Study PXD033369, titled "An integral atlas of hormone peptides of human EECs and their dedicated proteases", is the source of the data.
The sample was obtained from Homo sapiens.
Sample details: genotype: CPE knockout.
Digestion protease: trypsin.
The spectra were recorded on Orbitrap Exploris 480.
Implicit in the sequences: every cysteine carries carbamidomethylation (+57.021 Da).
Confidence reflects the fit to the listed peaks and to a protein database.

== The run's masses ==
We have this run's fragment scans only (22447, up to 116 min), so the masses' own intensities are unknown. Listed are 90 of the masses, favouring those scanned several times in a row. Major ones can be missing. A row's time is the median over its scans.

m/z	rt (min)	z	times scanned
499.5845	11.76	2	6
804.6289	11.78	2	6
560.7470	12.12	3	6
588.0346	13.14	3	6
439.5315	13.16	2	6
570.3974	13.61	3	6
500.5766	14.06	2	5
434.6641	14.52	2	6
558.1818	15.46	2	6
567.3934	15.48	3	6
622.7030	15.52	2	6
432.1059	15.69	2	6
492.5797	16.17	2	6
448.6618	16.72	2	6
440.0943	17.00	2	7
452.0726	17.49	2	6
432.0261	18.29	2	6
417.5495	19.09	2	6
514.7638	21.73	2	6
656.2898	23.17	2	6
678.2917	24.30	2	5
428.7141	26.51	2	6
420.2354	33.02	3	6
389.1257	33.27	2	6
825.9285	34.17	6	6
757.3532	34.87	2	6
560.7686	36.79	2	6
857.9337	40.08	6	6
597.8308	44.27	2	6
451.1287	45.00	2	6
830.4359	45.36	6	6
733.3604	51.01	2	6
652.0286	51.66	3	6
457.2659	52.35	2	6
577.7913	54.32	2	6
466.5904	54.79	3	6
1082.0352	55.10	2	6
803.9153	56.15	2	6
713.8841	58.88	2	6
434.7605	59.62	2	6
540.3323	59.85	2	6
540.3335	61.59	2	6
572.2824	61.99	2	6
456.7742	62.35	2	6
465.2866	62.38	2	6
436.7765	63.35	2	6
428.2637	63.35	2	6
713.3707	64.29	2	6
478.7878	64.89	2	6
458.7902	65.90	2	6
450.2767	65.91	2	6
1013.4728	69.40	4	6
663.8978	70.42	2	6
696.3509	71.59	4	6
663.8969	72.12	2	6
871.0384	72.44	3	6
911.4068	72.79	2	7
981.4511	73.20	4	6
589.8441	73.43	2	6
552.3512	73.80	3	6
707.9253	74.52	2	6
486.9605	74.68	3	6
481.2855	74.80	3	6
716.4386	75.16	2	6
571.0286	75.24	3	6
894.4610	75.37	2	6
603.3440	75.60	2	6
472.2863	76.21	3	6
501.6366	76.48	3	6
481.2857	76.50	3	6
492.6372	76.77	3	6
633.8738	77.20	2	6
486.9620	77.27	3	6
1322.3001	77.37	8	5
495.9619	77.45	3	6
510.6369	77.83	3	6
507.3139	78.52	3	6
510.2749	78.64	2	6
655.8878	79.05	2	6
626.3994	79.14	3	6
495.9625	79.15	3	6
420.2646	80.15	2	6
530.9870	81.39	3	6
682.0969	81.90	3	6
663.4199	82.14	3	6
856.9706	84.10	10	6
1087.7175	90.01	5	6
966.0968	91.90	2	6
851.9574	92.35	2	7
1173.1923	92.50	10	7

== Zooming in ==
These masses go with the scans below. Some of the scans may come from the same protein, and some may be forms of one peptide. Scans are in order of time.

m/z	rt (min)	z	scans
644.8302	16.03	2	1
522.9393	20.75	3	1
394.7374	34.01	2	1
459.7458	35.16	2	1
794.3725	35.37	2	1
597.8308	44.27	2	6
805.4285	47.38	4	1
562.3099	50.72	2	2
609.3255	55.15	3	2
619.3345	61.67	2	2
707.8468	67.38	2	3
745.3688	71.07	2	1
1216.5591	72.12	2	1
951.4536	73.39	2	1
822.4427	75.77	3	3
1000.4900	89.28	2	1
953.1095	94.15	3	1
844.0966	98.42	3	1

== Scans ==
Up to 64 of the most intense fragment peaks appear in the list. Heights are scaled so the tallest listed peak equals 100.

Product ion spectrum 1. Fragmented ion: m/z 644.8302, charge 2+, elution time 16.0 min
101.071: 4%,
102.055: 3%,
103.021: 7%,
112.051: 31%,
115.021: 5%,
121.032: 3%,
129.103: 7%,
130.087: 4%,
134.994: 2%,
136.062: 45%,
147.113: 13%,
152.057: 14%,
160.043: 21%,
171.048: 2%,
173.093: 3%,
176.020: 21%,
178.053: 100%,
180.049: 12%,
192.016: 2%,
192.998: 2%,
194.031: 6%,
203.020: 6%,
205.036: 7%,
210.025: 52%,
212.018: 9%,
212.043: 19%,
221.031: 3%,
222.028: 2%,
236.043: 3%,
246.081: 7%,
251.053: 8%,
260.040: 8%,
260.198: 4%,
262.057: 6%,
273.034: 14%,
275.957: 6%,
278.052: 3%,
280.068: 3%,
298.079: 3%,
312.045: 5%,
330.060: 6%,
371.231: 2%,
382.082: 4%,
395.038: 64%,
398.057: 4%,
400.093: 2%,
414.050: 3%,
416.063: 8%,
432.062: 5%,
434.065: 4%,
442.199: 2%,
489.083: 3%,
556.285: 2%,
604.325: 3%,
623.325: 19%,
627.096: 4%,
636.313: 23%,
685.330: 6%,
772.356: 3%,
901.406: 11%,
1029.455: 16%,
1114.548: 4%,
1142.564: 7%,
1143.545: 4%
Match: none found

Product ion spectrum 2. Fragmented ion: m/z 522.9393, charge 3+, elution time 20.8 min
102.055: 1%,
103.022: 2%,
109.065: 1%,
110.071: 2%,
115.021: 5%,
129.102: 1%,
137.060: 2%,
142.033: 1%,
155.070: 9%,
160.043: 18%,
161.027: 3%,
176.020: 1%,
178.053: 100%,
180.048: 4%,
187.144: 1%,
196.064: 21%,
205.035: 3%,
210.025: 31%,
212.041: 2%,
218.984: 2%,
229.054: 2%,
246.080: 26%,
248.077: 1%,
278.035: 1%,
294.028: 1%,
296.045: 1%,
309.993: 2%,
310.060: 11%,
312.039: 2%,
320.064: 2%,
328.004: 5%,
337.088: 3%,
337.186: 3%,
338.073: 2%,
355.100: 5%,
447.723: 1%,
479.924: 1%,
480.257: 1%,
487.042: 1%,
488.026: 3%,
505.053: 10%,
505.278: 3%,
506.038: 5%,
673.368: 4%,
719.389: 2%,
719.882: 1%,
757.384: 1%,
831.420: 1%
Match: [Acetyl]-SSGNAKIGHPAPNFK
Probability: 90%
Other candidates: n/a
Protein: Peroxiredoxin-1 (PRDX1, Q06830)
Ion assignments:
y4	505.278
y6	673.368
y6²⁺	337.186
y14²⁺	719.389
y14³⁺	479.924
b8	757.384
b9²⁺	447.723
y1-H2O	129.102
a1	102.055
imm. H	110.071
y14³⁺ M+1	480.257

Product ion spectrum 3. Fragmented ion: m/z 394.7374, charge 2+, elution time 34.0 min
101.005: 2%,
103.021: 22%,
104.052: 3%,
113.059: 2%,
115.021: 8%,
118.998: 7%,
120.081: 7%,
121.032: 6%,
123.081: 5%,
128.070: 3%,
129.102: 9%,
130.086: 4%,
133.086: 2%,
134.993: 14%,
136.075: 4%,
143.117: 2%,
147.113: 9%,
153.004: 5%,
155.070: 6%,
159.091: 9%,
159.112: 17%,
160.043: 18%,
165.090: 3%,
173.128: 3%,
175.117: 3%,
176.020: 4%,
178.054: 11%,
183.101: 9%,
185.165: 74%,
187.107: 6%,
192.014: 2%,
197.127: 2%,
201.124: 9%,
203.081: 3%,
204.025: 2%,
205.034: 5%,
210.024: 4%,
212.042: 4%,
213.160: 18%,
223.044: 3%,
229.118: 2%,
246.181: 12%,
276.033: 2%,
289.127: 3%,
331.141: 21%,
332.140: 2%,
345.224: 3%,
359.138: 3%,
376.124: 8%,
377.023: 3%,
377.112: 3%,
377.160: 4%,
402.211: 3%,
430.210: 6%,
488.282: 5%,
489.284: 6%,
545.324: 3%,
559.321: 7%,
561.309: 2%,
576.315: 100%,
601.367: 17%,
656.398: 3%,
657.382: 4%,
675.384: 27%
Match: LVSGWVK
Probability: 98%
Other candidates: n/a
Protein: Isocitrate dehydrogenase [NADP] cytoplasmic (IDH1, O75874)
Ion assignments:
y1	147.113
y2	246.181
y4	489.284
y5	576.315
y6	675.384
b2	213.160
y1-H2O	129.102
y1-NH3	130.086
a2	185.165
internal VS-CO	159.112
internal VS	187.107
internal SGW	331.141
internal VSGW	430.210
imm. W	159.091

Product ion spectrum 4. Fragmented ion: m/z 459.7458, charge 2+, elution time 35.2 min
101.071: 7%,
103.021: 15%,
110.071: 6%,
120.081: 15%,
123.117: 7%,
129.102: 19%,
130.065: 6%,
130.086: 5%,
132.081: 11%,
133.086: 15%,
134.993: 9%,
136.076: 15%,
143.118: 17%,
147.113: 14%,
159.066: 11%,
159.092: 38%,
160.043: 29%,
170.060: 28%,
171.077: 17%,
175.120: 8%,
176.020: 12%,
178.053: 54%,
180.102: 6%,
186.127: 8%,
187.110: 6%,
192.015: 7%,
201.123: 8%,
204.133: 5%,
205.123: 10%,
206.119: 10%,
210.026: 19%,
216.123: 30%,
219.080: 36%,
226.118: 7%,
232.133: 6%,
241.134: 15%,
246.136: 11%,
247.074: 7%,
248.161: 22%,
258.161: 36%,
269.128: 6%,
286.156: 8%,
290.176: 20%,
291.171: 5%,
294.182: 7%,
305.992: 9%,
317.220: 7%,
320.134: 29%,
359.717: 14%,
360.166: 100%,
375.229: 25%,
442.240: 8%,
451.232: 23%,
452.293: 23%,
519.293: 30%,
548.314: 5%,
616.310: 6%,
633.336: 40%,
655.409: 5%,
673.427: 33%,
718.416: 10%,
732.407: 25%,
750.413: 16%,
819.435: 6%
Match: WVNPQFK
Probability: 99%
Other candidates: n/a
Protein: Calpain-1 catalytic subunit (CAPN1, P07384)
Ion assignments:
y1	147.113
y2	294.182
y4	519.293
y5	633.336
y6	732.407
b2	286.156
y1-H2O	129.102
y1-NH3	130.086
y5-NH3	616.310
a2	258.161
parent-NH3²⁺	451.232
imm. Q	101.071
imm. F	120.081
imm. W	159.092

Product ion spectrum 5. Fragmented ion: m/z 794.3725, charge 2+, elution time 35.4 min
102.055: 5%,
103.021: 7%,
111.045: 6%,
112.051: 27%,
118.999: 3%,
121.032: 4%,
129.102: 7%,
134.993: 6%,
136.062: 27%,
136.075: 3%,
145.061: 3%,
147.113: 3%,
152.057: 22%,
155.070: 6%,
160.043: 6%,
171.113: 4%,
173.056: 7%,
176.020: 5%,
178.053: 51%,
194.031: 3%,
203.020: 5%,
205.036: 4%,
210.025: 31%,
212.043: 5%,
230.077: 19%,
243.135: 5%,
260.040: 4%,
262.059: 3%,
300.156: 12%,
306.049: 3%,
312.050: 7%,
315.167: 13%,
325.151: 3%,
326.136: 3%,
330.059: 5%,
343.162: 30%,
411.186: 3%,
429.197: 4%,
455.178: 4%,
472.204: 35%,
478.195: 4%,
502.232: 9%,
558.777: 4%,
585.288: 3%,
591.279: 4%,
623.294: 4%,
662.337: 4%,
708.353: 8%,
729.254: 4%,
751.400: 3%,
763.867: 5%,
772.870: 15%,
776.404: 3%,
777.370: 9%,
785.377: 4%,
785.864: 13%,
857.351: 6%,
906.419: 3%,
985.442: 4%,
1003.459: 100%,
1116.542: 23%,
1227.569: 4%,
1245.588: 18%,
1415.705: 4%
Match: [Carbamyl]-EGLELPEDEEEKK
Probability: 90%
Other candidates: n/a
Protein: Heat shock protein HSP 90-beta (HSP90AB1, P08238) (or a close relative)
Ion assignments:
y1	147.113
y5	662.337
y6	777.370
y8	1003.459
y8²⁺	502.232
y9	1116.542
y9²⁺	558.777
y10	1245.588
y10²⁺	623.294
y12	1415.705
y12²⁺	708.353
b1	173.056
b2	230.077
b3	343.162
b4	472.204
b5	585.288
y1-H2O	129.102
y8-H2O	985.442
y10-H2O	1227.569
b3-H2O	325.151
a1	145.061
a3	315.167
parent-H2O²⁺	785.377
parent-NH3²⁺	785.864
internal GL	171.113
internal LE	243.135
internal GLE	300.156
internal PEDEEE	729.254
imm. E	102.055

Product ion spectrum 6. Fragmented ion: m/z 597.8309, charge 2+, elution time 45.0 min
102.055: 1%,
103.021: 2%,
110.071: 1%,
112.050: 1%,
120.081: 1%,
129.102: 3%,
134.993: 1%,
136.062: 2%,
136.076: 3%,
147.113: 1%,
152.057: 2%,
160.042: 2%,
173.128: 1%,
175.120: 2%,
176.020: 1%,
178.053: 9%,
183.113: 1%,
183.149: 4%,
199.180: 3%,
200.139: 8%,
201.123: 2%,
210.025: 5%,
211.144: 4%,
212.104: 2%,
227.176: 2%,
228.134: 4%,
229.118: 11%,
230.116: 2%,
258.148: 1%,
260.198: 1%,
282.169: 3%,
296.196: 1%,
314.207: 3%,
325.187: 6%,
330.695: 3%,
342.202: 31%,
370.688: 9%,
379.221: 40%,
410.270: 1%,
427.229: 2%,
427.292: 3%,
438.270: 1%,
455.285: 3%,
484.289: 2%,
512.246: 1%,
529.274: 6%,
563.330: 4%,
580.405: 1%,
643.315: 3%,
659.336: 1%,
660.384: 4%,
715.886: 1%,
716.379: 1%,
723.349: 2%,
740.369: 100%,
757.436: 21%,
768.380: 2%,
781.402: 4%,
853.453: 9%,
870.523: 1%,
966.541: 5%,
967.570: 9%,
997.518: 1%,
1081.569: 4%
Match: IDIIPNPQER
Probability: 99%
Other candidates: n/a
Protein: Heat shock protein HSP 90-beta (HSP90AB1, P08238) (or a close relative)
Ion assignments:
y1	175.120
y4	529.274
y5	643.315
y6	740.369
y6²⁺	370.688
y7	853.453
y7²⁺	427.229
y8	966.541
y9	1081.569
b2	229.118
b3	342.202
b4	455.285
y4-NH3	512.246
y6-NH3	723.349
a2	201.123
a3	314.207
a4	427.292
internal IP-CO	183.149
internal II-CO	199.180
internal IP	211.144
internal PN	212.104
internal II	227.176
imm. E	102.055
Another precursor seems to contribute: NLPLPPPPPPR, 2+, precursor 597.86. Ions: b2 228.134, b3 325.187, b4 438.270, y5 563.330, y6 660.384, y7 757.436, y8 870.523, y9 967.570

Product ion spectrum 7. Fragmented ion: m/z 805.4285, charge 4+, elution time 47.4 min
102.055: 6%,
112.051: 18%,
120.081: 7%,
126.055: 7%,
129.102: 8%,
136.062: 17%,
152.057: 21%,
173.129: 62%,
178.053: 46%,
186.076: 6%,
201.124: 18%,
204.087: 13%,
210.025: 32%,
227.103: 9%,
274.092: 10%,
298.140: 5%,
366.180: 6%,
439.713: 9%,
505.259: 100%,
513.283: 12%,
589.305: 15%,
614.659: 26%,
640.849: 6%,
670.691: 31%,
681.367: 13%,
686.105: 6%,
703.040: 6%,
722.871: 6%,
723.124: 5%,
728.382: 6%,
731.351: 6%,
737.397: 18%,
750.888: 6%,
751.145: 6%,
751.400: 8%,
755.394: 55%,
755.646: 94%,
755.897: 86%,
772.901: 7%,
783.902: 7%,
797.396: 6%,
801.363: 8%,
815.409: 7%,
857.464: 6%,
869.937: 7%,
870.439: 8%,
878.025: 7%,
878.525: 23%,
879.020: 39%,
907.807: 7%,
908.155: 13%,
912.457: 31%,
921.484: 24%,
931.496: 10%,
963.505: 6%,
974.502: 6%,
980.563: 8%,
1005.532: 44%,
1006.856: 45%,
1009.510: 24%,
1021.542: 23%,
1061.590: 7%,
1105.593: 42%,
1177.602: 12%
Match: SLPEAGPGRTLVSSKPQAHGAPAPPSGSAPHFL
Probability: 90%
Other candidates: n/a
Protein: Pro-adrenomedullin (ADM, P35318)
Ion assignments:
y4	513.283
y7	728.382
y8	815.409
y9	912.457
y10	1009.510
y10²⁺	505.259
y12	1177.602
y12²⁺	589.305
y18²⁺	869.937
y28³⁺	907.807
y29³⁺	931.496
y30³⁺	974.502
y31³⁺	1006.856
y31⁴⁺	755.394
b2	201.124
b21²⁺	1021.542
b21³⁺	681.367
b23²⁺	1105.593
b23³⁺	737.397
y8-H2O	797.396
a2	173.129
internal PEA	298.140
imm. E	102.055
imm. F	120.081
y31⁴⁺ M+1	755.646
y31⁴⁺ M+2	755.897
y18²⁺ M+1	870.439

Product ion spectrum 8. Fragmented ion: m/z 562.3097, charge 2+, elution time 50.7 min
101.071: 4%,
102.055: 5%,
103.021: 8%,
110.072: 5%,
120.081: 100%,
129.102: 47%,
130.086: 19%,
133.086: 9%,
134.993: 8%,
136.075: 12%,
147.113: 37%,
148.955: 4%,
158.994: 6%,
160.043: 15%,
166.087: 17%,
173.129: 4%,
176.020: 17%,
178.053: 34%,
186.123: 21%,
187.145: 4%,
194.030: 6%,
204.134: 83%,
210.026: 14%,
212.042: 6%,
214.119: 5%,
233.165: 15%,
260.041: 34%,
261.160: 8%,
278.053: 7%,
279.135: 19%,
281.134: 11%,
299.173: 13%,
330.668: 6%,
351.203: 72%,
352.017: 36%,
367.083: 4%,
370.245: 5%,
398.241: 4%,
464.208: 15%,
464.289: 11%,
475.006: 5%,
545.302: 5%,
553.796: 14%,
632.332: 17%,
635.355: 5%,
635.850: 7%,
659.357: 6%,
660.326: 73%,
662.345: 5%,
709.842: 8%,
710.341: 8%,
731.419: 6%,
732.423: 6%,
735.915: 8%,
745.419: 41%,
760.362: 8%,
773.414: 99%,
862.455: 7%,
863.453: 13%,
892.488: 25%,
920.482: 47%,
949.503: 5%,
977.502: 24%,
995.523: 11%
Match: RCFPVIFGK
Probability: 99%
Other candidates: n/a
Protein: Melanoma-associated antigen 4 (MAGEA4, P43358)
Ion assignments:
y1	147.113
y2	204.134
y3	351.203
y4	464.289
b3	464.208
b4²⁺	281.134
b5	660.326
b5²⁺	330.668
b6	773.414
b7	920.482
b8	977.502
y1-H2O	129.102
y1-NH3	130.086
y2-H2O	186.123
a5	632.332
a6	745.419
a7	892.488
a8	949.503
parent-NH3²⁺	553.796
internal IF-CO	233.165
internal IF	261.160
imm. F	120.081

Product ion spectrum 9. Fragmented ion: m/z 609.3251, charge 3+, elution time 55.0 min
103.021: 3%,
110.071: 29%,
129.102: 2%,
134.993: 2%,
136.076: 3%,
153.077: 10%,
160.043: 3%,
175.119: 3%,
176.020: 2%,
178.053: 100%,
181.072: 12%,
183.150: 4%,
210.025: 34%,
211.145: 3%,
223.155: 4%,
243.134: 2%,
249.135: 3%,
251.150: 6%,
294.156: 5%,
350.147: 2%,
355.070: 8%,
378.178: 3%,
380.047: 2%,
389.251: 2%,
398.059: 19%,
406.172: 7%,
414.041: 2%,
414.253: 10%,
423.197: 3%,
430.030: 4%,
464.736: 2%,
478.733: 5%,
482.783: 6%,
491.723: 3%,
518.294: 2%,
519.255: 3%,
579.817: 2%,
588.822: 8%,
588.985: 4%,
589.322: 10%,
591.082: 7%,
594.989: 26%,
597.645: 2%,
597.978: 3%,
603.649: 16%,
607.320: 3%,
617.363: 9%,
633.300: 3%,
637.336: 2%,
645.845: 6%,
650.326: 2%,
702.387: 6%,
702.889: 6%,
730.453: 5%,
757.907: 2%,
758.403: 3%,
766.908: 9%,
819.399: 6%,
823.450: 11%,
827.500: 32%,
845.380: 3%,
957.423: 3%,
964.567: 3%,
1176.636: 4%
Match: [Carbamyl]-HLEINPDHPIVETLR
Probability: 85%
Other candidates: another sequence or form (confidence 15%)
Protein: Heat shock protein HSP 90-beta (HSP90AB1, P08238)
Ion assignments:
y1	175.119
y3	389.251
y4	518.294
y5	617.363
y6	730.453
y7	827.500
y7²⁺	414.253
y8	964.567
y8²⁺	482.783
y10	1176.636
y10²⁺	588.822
y11²⁺	645.845
y12²⁺	702.387
y13²⁺	766.908
y14²⁺	823.450
b1	181.072
b2	294.156
b3	423.197
b5	650.326
y10-H2O²⁺	579.817
y11-NH3²⁺	637.336
y13-H2O²⁺	757.907
b5-NH3	633.300
b7-NH3	845.380
b8-NH3²⁺	491.723
a1	153.077
parent-NH3³⁺	603.649
internal PI-CO	183.150
internal PI	211.145
internal LE	243.134
internal PDH	350.147
imm. H	110.071
y10²⁺ M+1	589.322
y12²⁺ M+1	702.889
y13-H2O²⁺ M+1	758.403

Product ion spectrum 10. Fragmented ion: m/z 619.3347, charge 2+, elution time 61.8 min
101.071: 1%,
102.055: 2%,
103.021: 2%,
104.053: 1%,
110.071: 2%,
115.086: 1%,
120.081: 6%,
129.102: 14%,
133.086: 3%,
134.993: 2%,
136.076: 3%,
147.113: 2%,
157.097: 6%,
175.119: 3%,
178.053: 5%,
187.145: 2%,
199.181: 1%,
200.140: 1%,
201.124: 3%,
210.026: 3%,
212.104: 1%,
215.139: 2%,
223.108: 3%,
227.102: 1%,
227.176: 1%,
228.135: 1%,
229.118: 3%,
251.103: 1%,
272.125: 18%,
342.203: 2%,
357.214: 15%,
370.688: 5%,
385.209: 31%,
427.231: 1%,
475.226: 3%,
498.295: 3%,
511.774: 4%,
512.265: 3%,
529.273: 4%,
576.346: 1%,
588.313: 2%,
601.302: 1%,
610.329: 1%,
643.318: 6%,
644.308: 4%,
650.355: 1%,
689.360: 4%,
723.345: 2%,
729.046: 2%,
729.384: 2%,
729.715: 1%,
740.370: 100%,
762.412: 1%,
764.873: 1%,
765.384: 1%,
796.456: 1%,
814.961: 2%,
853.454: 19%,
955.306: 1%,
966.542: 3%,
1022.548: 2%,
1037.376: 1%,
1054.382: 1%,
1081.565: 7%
Compared with scan 6, the neutral mass is about 43.01 Da heavier. Recurring here: that scan's y4, y5, y6, y6²⁺, y7, y7²⁺, y8 and y9. Shifted by that mass: scan 6's b2 to 272.125, b3 to 385.209, b4 to 498.295.
Match: [Carbamyl]-IDIIPNPQER
Probability: 85%
Other candidates: another sequence or form (confidence 15%)
Protein: Heat shock protein HSP 90-beta (HSP90AB1, P08238) (or a close relative)
Ion assignments:
y1	175.119
y4	529.273
y5	643.318
y6	740.370
y6²⁺	370.688
y7	853.454
y7²⁺	427.231
y8	966.542
y9	1081.565
b1	157.097
b2	272.125
b3	385.209
b4	498.295
y6-NH3	723.345
a1	129.102
a3	357.214
parent-H2O²⁺	610.329
internal II-CO	199.181
internal DI-CO	201.124
internal PN	212.104
internal II	227.176
internal DI	229.118
internal DII	342.203
imm. Q	101.071
imm. E	102.055

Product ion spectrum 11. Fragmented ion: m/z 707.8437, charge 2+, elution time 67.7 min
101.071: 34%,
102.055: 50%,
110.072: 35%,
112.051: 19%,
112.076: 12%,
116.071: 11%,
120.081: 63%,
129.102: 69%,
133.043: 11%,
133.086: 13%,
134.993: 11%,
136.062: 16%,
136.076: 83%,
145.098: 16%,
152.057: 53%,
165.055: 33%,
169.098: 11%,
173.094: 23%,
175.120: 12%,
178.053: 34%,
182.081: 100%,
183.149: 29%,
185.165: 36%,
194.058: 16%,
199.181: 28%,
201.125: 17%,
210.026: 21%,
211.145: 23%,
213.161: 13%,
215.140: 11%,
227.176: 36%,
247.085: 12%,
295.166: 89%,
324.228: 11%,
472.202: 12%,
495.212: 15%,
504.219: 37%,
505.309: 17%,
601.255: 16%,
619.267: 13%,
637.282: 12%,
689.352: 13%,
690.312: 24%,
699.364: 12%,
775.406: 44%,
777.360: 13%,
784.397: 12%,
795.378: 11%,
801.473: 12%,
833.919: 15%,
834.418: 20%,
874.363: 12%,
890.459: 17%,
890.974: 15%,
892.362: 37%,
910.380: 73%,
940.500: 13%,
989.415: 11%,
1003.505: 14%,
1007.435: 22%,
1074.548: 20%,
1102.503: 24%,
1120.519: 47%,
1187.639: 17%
Match: TATESFASDPILY
Probability: 99%
Other candidates: n/a
Protein: Pyruvate kinase PKM (PKM, P14618)
Ion assignments:
y1	182.081
y2	295.166
y4	505.309
b2	173.094
b6	637.282
b9	910.380
b10	1007.435
b11	1120.519
y6-H2O	689.352
b5-H2O	472.202
b7-H2O	690.312
b10-H2O	989.415
b11-H2O	1102.503
a2	145.098
internal PI-CO	183.149
internal IL-CO	199.181
internal PI	211.145
internal IL	227.176
internal PIL	324.228
imm. E	102.055
imm. F	120.081
imm. Y	136.076

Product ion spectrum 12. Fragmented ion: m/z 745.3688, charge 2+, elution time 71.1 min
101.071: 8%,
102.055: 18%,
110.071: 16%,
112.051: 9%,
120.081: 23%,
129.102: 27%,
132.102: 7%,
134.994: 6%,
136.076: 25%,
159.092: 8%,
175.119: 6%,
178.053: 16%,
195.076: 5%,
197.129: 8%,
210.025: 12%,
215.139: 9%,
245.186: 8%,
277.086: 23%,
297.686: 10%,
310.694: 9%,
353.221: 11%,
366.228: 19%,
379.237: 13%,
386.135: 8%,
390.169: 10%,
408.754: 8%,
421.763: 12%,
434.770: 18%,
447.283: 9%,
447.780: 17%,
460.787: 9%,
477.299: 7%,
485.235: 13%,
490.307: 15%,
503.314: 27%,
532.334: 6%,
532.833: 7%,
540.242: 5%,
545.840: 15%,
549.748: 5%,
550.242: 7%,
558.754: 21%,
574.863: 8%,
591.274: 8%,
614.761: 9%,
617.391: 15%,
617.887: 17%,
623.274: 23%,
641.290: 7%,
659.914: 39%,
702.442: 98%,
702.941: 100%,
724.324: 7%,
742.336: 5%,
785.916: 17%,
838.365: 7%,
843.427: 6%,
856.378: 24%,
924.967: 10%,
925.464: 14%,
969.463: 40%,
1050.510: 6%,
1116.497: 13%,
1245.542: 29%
Match: DSHSLTTNIM[Oxidation]EIL
Probability: 99%
Other candidates: n/a
Protein: Fibrinogen alpha chain (FGA, P02671)
Ion assignments:
y1	132.102
y2	245.186
b5	540.242
b6	641.290
b7	742.336
b8	856.378
b9	969.463
b9²⁺	485.235
b10	1116.497
b10²⁺	558.754
b11	1245.542
b11²⁺	623.274
b7-H2O	724.324
b8-H2O	838.365
b10-H2O²⁺	549.748
b10-NH3²⁺	550.242
b11-NH3²⁺	614.761
internal IM[Oxidation]E	390.169
imm. E	102.055
imm. H	110.071

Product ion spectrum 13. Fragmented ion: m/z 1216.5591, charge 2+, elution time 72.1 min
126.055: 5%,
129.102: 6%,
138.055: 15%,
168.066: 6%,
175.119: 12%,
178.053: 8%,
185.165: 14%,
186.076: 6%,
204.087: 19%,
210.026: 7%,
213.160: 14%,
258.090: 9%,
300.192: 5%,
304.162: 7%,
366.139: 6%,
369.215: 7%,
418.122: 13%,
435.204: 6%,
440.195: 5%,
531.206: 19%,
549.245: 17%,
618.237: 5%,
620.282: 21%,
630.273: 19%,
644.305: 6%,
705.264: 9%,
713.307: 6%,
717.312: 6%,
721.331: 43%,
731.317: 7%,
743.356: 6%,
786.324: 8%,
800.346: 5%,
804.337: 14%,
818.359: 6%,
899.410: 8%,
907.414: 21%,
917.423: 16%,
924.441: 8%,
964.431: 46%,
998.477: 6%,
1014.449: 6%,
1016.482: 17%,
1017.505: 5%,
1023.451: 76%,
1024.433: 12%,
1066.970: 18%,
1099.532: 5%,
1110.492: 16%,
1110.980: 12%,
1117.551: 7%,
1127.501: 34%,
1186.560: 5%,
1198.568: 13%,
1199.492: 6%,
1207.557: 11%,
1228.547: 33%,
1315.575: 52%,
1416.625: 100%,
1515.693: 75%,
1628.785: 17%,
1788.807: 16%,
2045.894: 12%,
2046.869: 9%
Match: LVSSPCCIVTSTYGWTANMER
Probability: 99%
Other candidates: n/a
Protein: Heat shock protein HSP 90-beta (HSP90AB1, P08238)
Ion assignments:
y1	175.119
y2	304.162
y3	435.204
y4	549.245
y5	620.282
y6	721.331
y7	907.414
y8	964.431
y9	1127.501
y10	1228.547
y11	1315.575
y12	1416.625
y13	1515.693
y14	1628.785
y15	1788.807
y17	2045.894
y17²⁺	1023.451
y18²⁺	1066.970
y19²⁺	1110.492
b2	213.160
b3	300.192
b6	644.305
b7	804.337
b8	917.423
b9	1016.482
b10	1117.551
y17-H2O²⁺	1014.449
b4-H2O	369.215
b7-H2O	786.324
b8-H2O	899.410
b9-H2O	998.477
b10-H2O	1099.532
b11-H2O	1186.560
a2	185.165
parent-H2O²⁺	1207.557
internal PC	258.090
internal PCC	418.122
internal PCCI	531.206
internal PCCIV	630.273

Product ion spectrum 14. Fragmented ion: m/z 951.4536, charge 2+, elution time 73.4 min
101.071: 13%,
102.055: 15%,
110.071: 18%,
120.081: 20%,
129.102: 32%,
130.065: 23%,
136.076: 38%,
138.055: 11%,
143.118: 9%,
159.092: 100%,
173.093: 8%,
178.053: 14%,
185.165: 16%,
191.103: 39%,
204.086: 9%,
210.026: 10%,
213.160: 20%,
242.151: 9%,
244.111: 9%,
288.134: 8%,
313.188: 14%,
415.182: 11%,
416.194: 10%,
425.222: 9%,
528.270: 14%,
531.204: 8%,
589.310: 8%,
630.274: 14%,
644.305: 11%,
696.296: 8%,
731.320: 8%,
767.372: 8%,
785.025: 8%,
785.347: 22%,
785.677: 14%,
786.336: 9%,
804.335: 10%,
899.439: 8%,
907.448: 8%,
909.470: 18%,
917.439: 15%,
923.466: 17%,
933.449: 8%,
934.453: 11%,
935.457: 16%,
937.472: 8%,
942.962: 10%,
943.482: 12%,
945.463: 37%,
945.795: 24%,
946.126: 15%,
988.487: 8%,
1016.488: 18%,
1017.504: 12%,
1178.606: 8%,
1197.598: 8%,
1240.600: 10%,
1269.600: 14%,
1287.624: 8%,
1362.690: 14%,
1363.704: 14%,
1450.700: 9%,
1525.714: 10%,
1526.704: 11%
Compared with scan 13, this peptide measures about 530.21 Da lighter. The peaks in common include that scan's b2, b6, b7, b8 and b9. Shifted by that mass: that scan's y11 to 785.347 (y7 here).
Match: LVSSPCCIVTSTYGWTA
Probability: 99%
Other candidates: n/a
Protein: Heat shock protein HSP 90-beta (HSP90AB1, P08238) (or a close relative)
Ion assignments:
y2	191.103
y7	785.347
b2	213.160
b6	644.305
b7	804.335
b8	917.439
b9	1016.488
b14	1525.714
y2-H2O	173.093
y4-H2O	416.194
b7-H2O	786.336
b12-H2O	1287.624
a2	185.165
internal PCCI	531.204
internal PCCIV	630.274
internal PCCIVT	731.320
imm. Y	136.076
imm. W	159.092
b14 M+1	1526.704

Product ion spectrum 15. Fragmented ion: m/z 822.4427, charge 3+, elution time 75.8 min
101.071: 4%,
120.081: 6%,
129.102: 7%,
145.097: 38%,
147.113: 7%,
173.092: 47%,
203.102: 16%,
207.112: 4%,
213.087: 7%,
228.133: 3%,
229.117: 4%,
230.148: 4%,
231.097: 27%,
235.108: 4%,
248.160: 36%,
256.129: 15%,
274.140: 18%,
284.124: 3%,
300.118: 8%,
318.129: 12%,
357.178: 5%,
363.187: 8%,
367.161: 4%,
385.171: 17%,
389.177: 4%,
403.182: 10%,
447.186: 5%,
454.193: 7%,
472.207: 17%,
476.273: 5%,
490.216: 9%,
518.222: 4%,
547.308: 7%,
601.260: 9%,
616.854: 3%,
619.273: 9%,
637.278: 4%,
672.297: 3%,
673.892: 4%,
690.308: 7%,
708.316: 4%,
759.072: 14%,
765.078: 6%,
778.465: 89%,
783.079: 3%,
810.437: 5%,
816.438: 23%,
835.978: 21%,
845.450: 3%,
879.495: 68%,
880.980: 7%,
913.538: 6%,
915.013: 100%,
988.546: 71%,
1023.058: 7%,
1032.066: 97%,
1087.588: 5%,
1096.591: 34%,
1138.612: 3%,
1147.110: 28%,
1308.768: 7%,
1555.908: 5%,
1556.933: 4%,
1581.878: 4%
Match: TATESFASDPILYRPVAVALDTK
Probability: 99%
Other candidates: n/a
Protein: Pyruvate kinase PKM (PKM, P14618)
Ion assignments:
y1	147.113
y2	248.160
y3	363.187
y4	476.273
y5	547.308
y9	913.538
y11²⁺	616.854
y14	1555.908
y14²⁺	778.465
y15²⁺	835.978
y16²⁺	879.495
y17²⁺	915.013
y18²⁺	988.546
y19²⁺	1032.066
y20²⁺	1096.591
y21²⁺	1147.110
y21³⁺	765.078
b2	173.092
b3	274.140
b4	403.182
b5	490.216
b6	637.278
b7	708.316
y1-H2O	129.102
y2-H2O	230.148
y19-H2O²⁺	1023.058
y20-H2O²⁺	1087.588
b3-H2O	256.129
b4-H2O	385.171
b5-H2O	472.207
b6-H2O	619.273
b7-H2O	690.308
a2	145.097
parent-H2O³⁺	816.438
internal TE-CO	203.102
internal SF-CO	207.112
internal DP	213.087
internal LD	229.117
internal TE	231.097
internal SF	235.108
internal SDP	300.118
internal TES	318.129
imm. F	120.081

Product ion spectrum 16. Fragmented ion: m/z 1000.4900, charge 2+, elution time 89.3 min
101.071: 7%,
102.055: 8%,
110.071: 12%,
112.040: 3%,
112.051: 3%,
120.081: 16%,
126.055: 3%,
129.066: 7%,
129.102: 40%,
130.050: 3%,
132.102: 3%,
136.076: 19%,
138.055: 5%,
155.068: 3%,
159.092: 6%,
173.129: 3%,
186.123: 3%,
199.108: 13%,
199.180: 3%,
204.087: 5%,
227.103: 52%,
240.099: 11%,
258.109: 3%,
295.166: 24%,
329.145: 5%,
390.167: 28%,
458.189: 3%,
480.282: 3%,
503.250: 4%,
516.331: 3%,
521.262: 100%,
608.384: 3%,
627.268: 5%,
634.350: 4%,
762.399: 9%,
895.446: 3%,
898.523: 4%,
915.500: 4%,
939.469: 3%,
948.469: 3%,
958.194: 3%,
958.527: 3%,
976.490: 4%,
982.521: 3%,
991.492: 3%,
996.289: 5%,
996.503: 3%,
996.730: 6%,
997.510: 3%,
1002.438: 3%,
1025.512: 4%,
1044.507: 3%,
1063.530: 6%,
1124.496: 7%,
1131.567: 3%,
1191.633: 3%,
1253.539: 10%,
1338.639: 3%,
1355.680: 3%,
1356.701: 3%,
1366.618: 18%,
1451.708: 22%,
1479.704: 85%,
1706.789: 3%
Match: RVFIMDSCDELIPEYL
Probability: 99%
Other candidates: n/a
Protein: Heat shock protein HSP 90-beta (HSP90AB1, P08238) (or a close relative)
Ion assignments:
y1	132.102
y2	295.166
y4	521.262
y5	634.350
b4	516.331
b6	762.399
b9	1124.496
b10	1253.539
b10²⁺	627.268
b11	1366.618
b12	1479.704
y4-H2O	503.250
a12	1451.708
internal PE-CO	199.108
internal PE	227.103
internal PEY	390.167
imm. E	102.055
imm. F	120.081
imm. Y	136.076

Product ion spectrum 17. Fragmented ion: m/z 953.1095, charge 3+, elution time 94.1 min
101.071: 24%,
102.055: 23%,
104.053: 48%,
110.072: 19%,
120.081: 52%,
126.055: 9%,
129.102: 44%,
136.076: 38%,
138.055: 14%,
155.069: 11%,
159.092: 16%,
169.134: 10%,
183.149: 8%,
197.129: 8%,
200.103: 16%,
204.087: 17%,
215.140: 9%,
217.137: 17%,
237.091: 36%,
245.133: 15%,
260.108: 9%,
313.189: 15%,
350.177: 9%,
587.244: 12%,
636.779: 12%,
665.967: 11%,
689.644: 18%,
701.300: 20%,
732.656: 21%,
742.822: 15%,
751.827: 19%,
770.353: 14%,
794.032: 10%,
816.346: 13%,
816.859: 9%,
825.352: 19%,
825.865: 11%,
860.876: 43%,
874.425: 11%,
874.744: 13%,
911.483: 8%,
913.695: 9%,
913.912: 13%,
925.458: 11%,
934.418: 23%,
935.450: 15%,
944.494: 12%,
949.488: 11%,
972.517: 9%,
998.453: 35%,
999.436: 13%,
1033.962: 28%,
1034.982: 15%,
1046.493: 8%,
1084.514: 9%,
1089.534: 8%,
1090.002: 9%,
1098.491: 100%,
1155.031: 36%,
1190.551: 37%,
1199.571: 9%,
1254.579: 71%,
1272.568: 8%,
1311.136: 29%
Match: PEEVHHGEEEVETFAFQAEIAQLMS
Probability: 99%
Other candidates: n/a
Protein: Heat shock protein HSP 90-beta (HSP90AB1, P08238)
Ion assignments:
y2	237.091
y3	350.177
b10²⁺	587.244
b11	1272.568
b11²⁺	636.779
b12²⁺	701.300
b13²⁺	751.827
b14²⁺	825.352
b15²⁺	860.876
b16²⁺	934.418
b17²⁺	998.453
b18²⁺	1033.962
b19²⁺	1098.491
b20²⁺	1155.031
b21²⁺	1190.551
b22²⁺	1254.579
b23²⁺	1311.136
b13-H2O²⁺	742.822
b14-H2O²⁺	816.346
internal QA	200.103
internal LM-CO	217.137
internal LM	245.133
internal IAQ	313.189
imm. Q	101.071
imm. E	102.055
imm. M	104.053
imm. H	110.072
imm. F	120.081

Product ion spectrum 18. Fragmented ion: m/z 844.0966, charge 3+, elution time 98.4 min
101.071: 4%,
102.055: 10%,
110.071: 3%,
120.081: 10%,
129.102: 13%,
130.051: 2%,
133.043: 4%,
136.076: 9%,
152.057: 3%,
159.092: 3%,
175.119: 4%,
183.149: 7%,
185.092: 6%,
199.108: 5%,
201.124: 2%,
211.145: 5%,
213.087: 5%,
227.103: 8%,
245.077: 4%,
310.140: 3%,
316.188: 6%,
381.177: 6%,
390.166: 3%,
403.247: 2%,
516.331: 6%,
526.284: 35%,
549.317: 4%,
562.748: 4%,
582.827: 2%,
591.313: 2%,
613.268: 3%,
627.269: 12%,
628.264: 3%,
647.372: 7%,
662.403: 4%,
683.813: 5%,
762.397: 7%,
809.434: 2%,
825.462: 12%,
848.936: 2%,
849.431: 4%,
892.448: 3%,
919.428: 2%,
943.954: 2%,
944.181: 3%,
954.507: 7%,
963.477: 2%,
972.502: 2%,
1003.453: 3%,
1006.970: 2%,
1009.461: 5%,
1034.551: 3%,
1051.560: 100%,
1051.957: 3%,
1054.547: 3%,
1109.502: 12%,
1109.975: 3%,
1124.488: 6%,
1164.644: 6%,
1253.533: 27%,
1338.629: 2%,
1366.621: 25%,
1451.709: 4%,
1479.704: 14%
Against scan 16, this peptide measures about 530.30 Da heavier. Recurring here: scan 16's b4, b6, b9, b10, b10²⁺, b11 and b12. Shifted by that mass: that scan's y1 to 662.403 (y5 here), y2 to 825.462 (y6 here), y4 to 1051.560 (y8 here), y5 to 1164.644 (y9 here).
Match: RVFIMDSCDELIPEYLNFIR
Probability: 99%
Other candidates: n/a
Protein: Heat shock protein HSP 90-beta (HSP90AB1, P08238)
Ion assignments:
y1	175.119
y4	549.317
y5	662.403
y6	825.462
y7	954.507
y8	1051.560
y8²⁺	526.284
y9	1164.644
y9²⁺	582.827
b3	403.247
b4	516.331
b5	647.372
b6	762.397
b7	849.431
b8	1009.461
b9	1124.488
b9²⁺	562.748
b10	1253.533
b10²⁺	627.269
b11	1366.621
b11²⁺	683.813
b12	1479.704
b2-NH3²⁺	120.081
a11	1338.629
a12	1451.709
internal IP-CO	183.149
internal PE-CO	199.108
internal IP	211.145
internal PE	227.103
internal DE	245.077
internal PEY	390.166
imm. E	102.055
imm. C(cam)	133.043
imm. Y	136.076

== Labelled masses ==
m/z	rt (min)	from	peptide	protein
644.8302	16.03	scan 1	unlabelled	-
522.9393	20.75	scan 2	[Acetyl]-SSGNAKIGHPAPNFK	PRDX1
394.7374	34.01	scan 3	LVSGWVK	IDH1
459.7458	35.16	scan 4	WVNPQFK	CAPN1
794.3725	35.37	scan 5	[Carbamyl]-EGLELPEDEEEKK	HSP90AB1 (or a close relative)
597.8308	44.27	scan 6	IDIIPNPQER	HSP90AB1 (or a close relative)
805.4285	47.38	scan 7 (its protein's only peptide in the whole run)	SLPEAGPGRTLVSSKPQAHGAPAPPSGSAPHFL	ADM (rests on one peptide)
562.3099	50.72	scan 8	RCFPVIFGK	MAGEA4
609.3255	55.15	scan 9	[Carbamyl]-HLEINPDHPIVETLR	HSP90AB1
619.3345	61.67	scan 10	[Carbamyl]-IDIIPNPQER	HSP90AB1 (or a close relative)
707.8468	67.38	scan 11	TATESFASDPILY	PKM
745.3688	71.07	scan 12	DSHSLTTNIM[Oxidation]EIL	FGA
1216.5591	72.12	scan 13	LVSSPCCIVTSTYGWTANMER	HSP90AB1
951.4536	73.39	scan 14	LVSSPCCIVTSTYGWTA	HSP90AB1 (or a close relative)
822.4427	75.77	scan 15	TATESFASDPILYRPVAVALDTK	PKM
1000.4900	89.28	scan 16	RVFIMDSCDELIPEYL	HSP90AB1 (or a close relative)
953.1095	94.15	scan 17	PEEVHHGEEEVETFAFQAEIAQLMS	HSP90AB1
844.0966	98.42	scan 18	RVFIMDSCDELIPEYLNFIR	HSP90AB1

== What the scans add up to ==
- Scans 5, 6, 9, 10, 13, 14, 16, 17 and 18: 8 peptides of Heat shock protein HSP 90-beta (HSP90AB1, P08238). These scans cover residues 2-26, 73-82, 359-378, 539-551, 584-604 and 625-639 of its 724 residues. 4 of the peptides could also come from a close relative.
- Scans 11 and 15: 2 peptides of Pyruvate kinase PKM (PKM, P14618). These scans cover residues 93-115 of its 531 residues.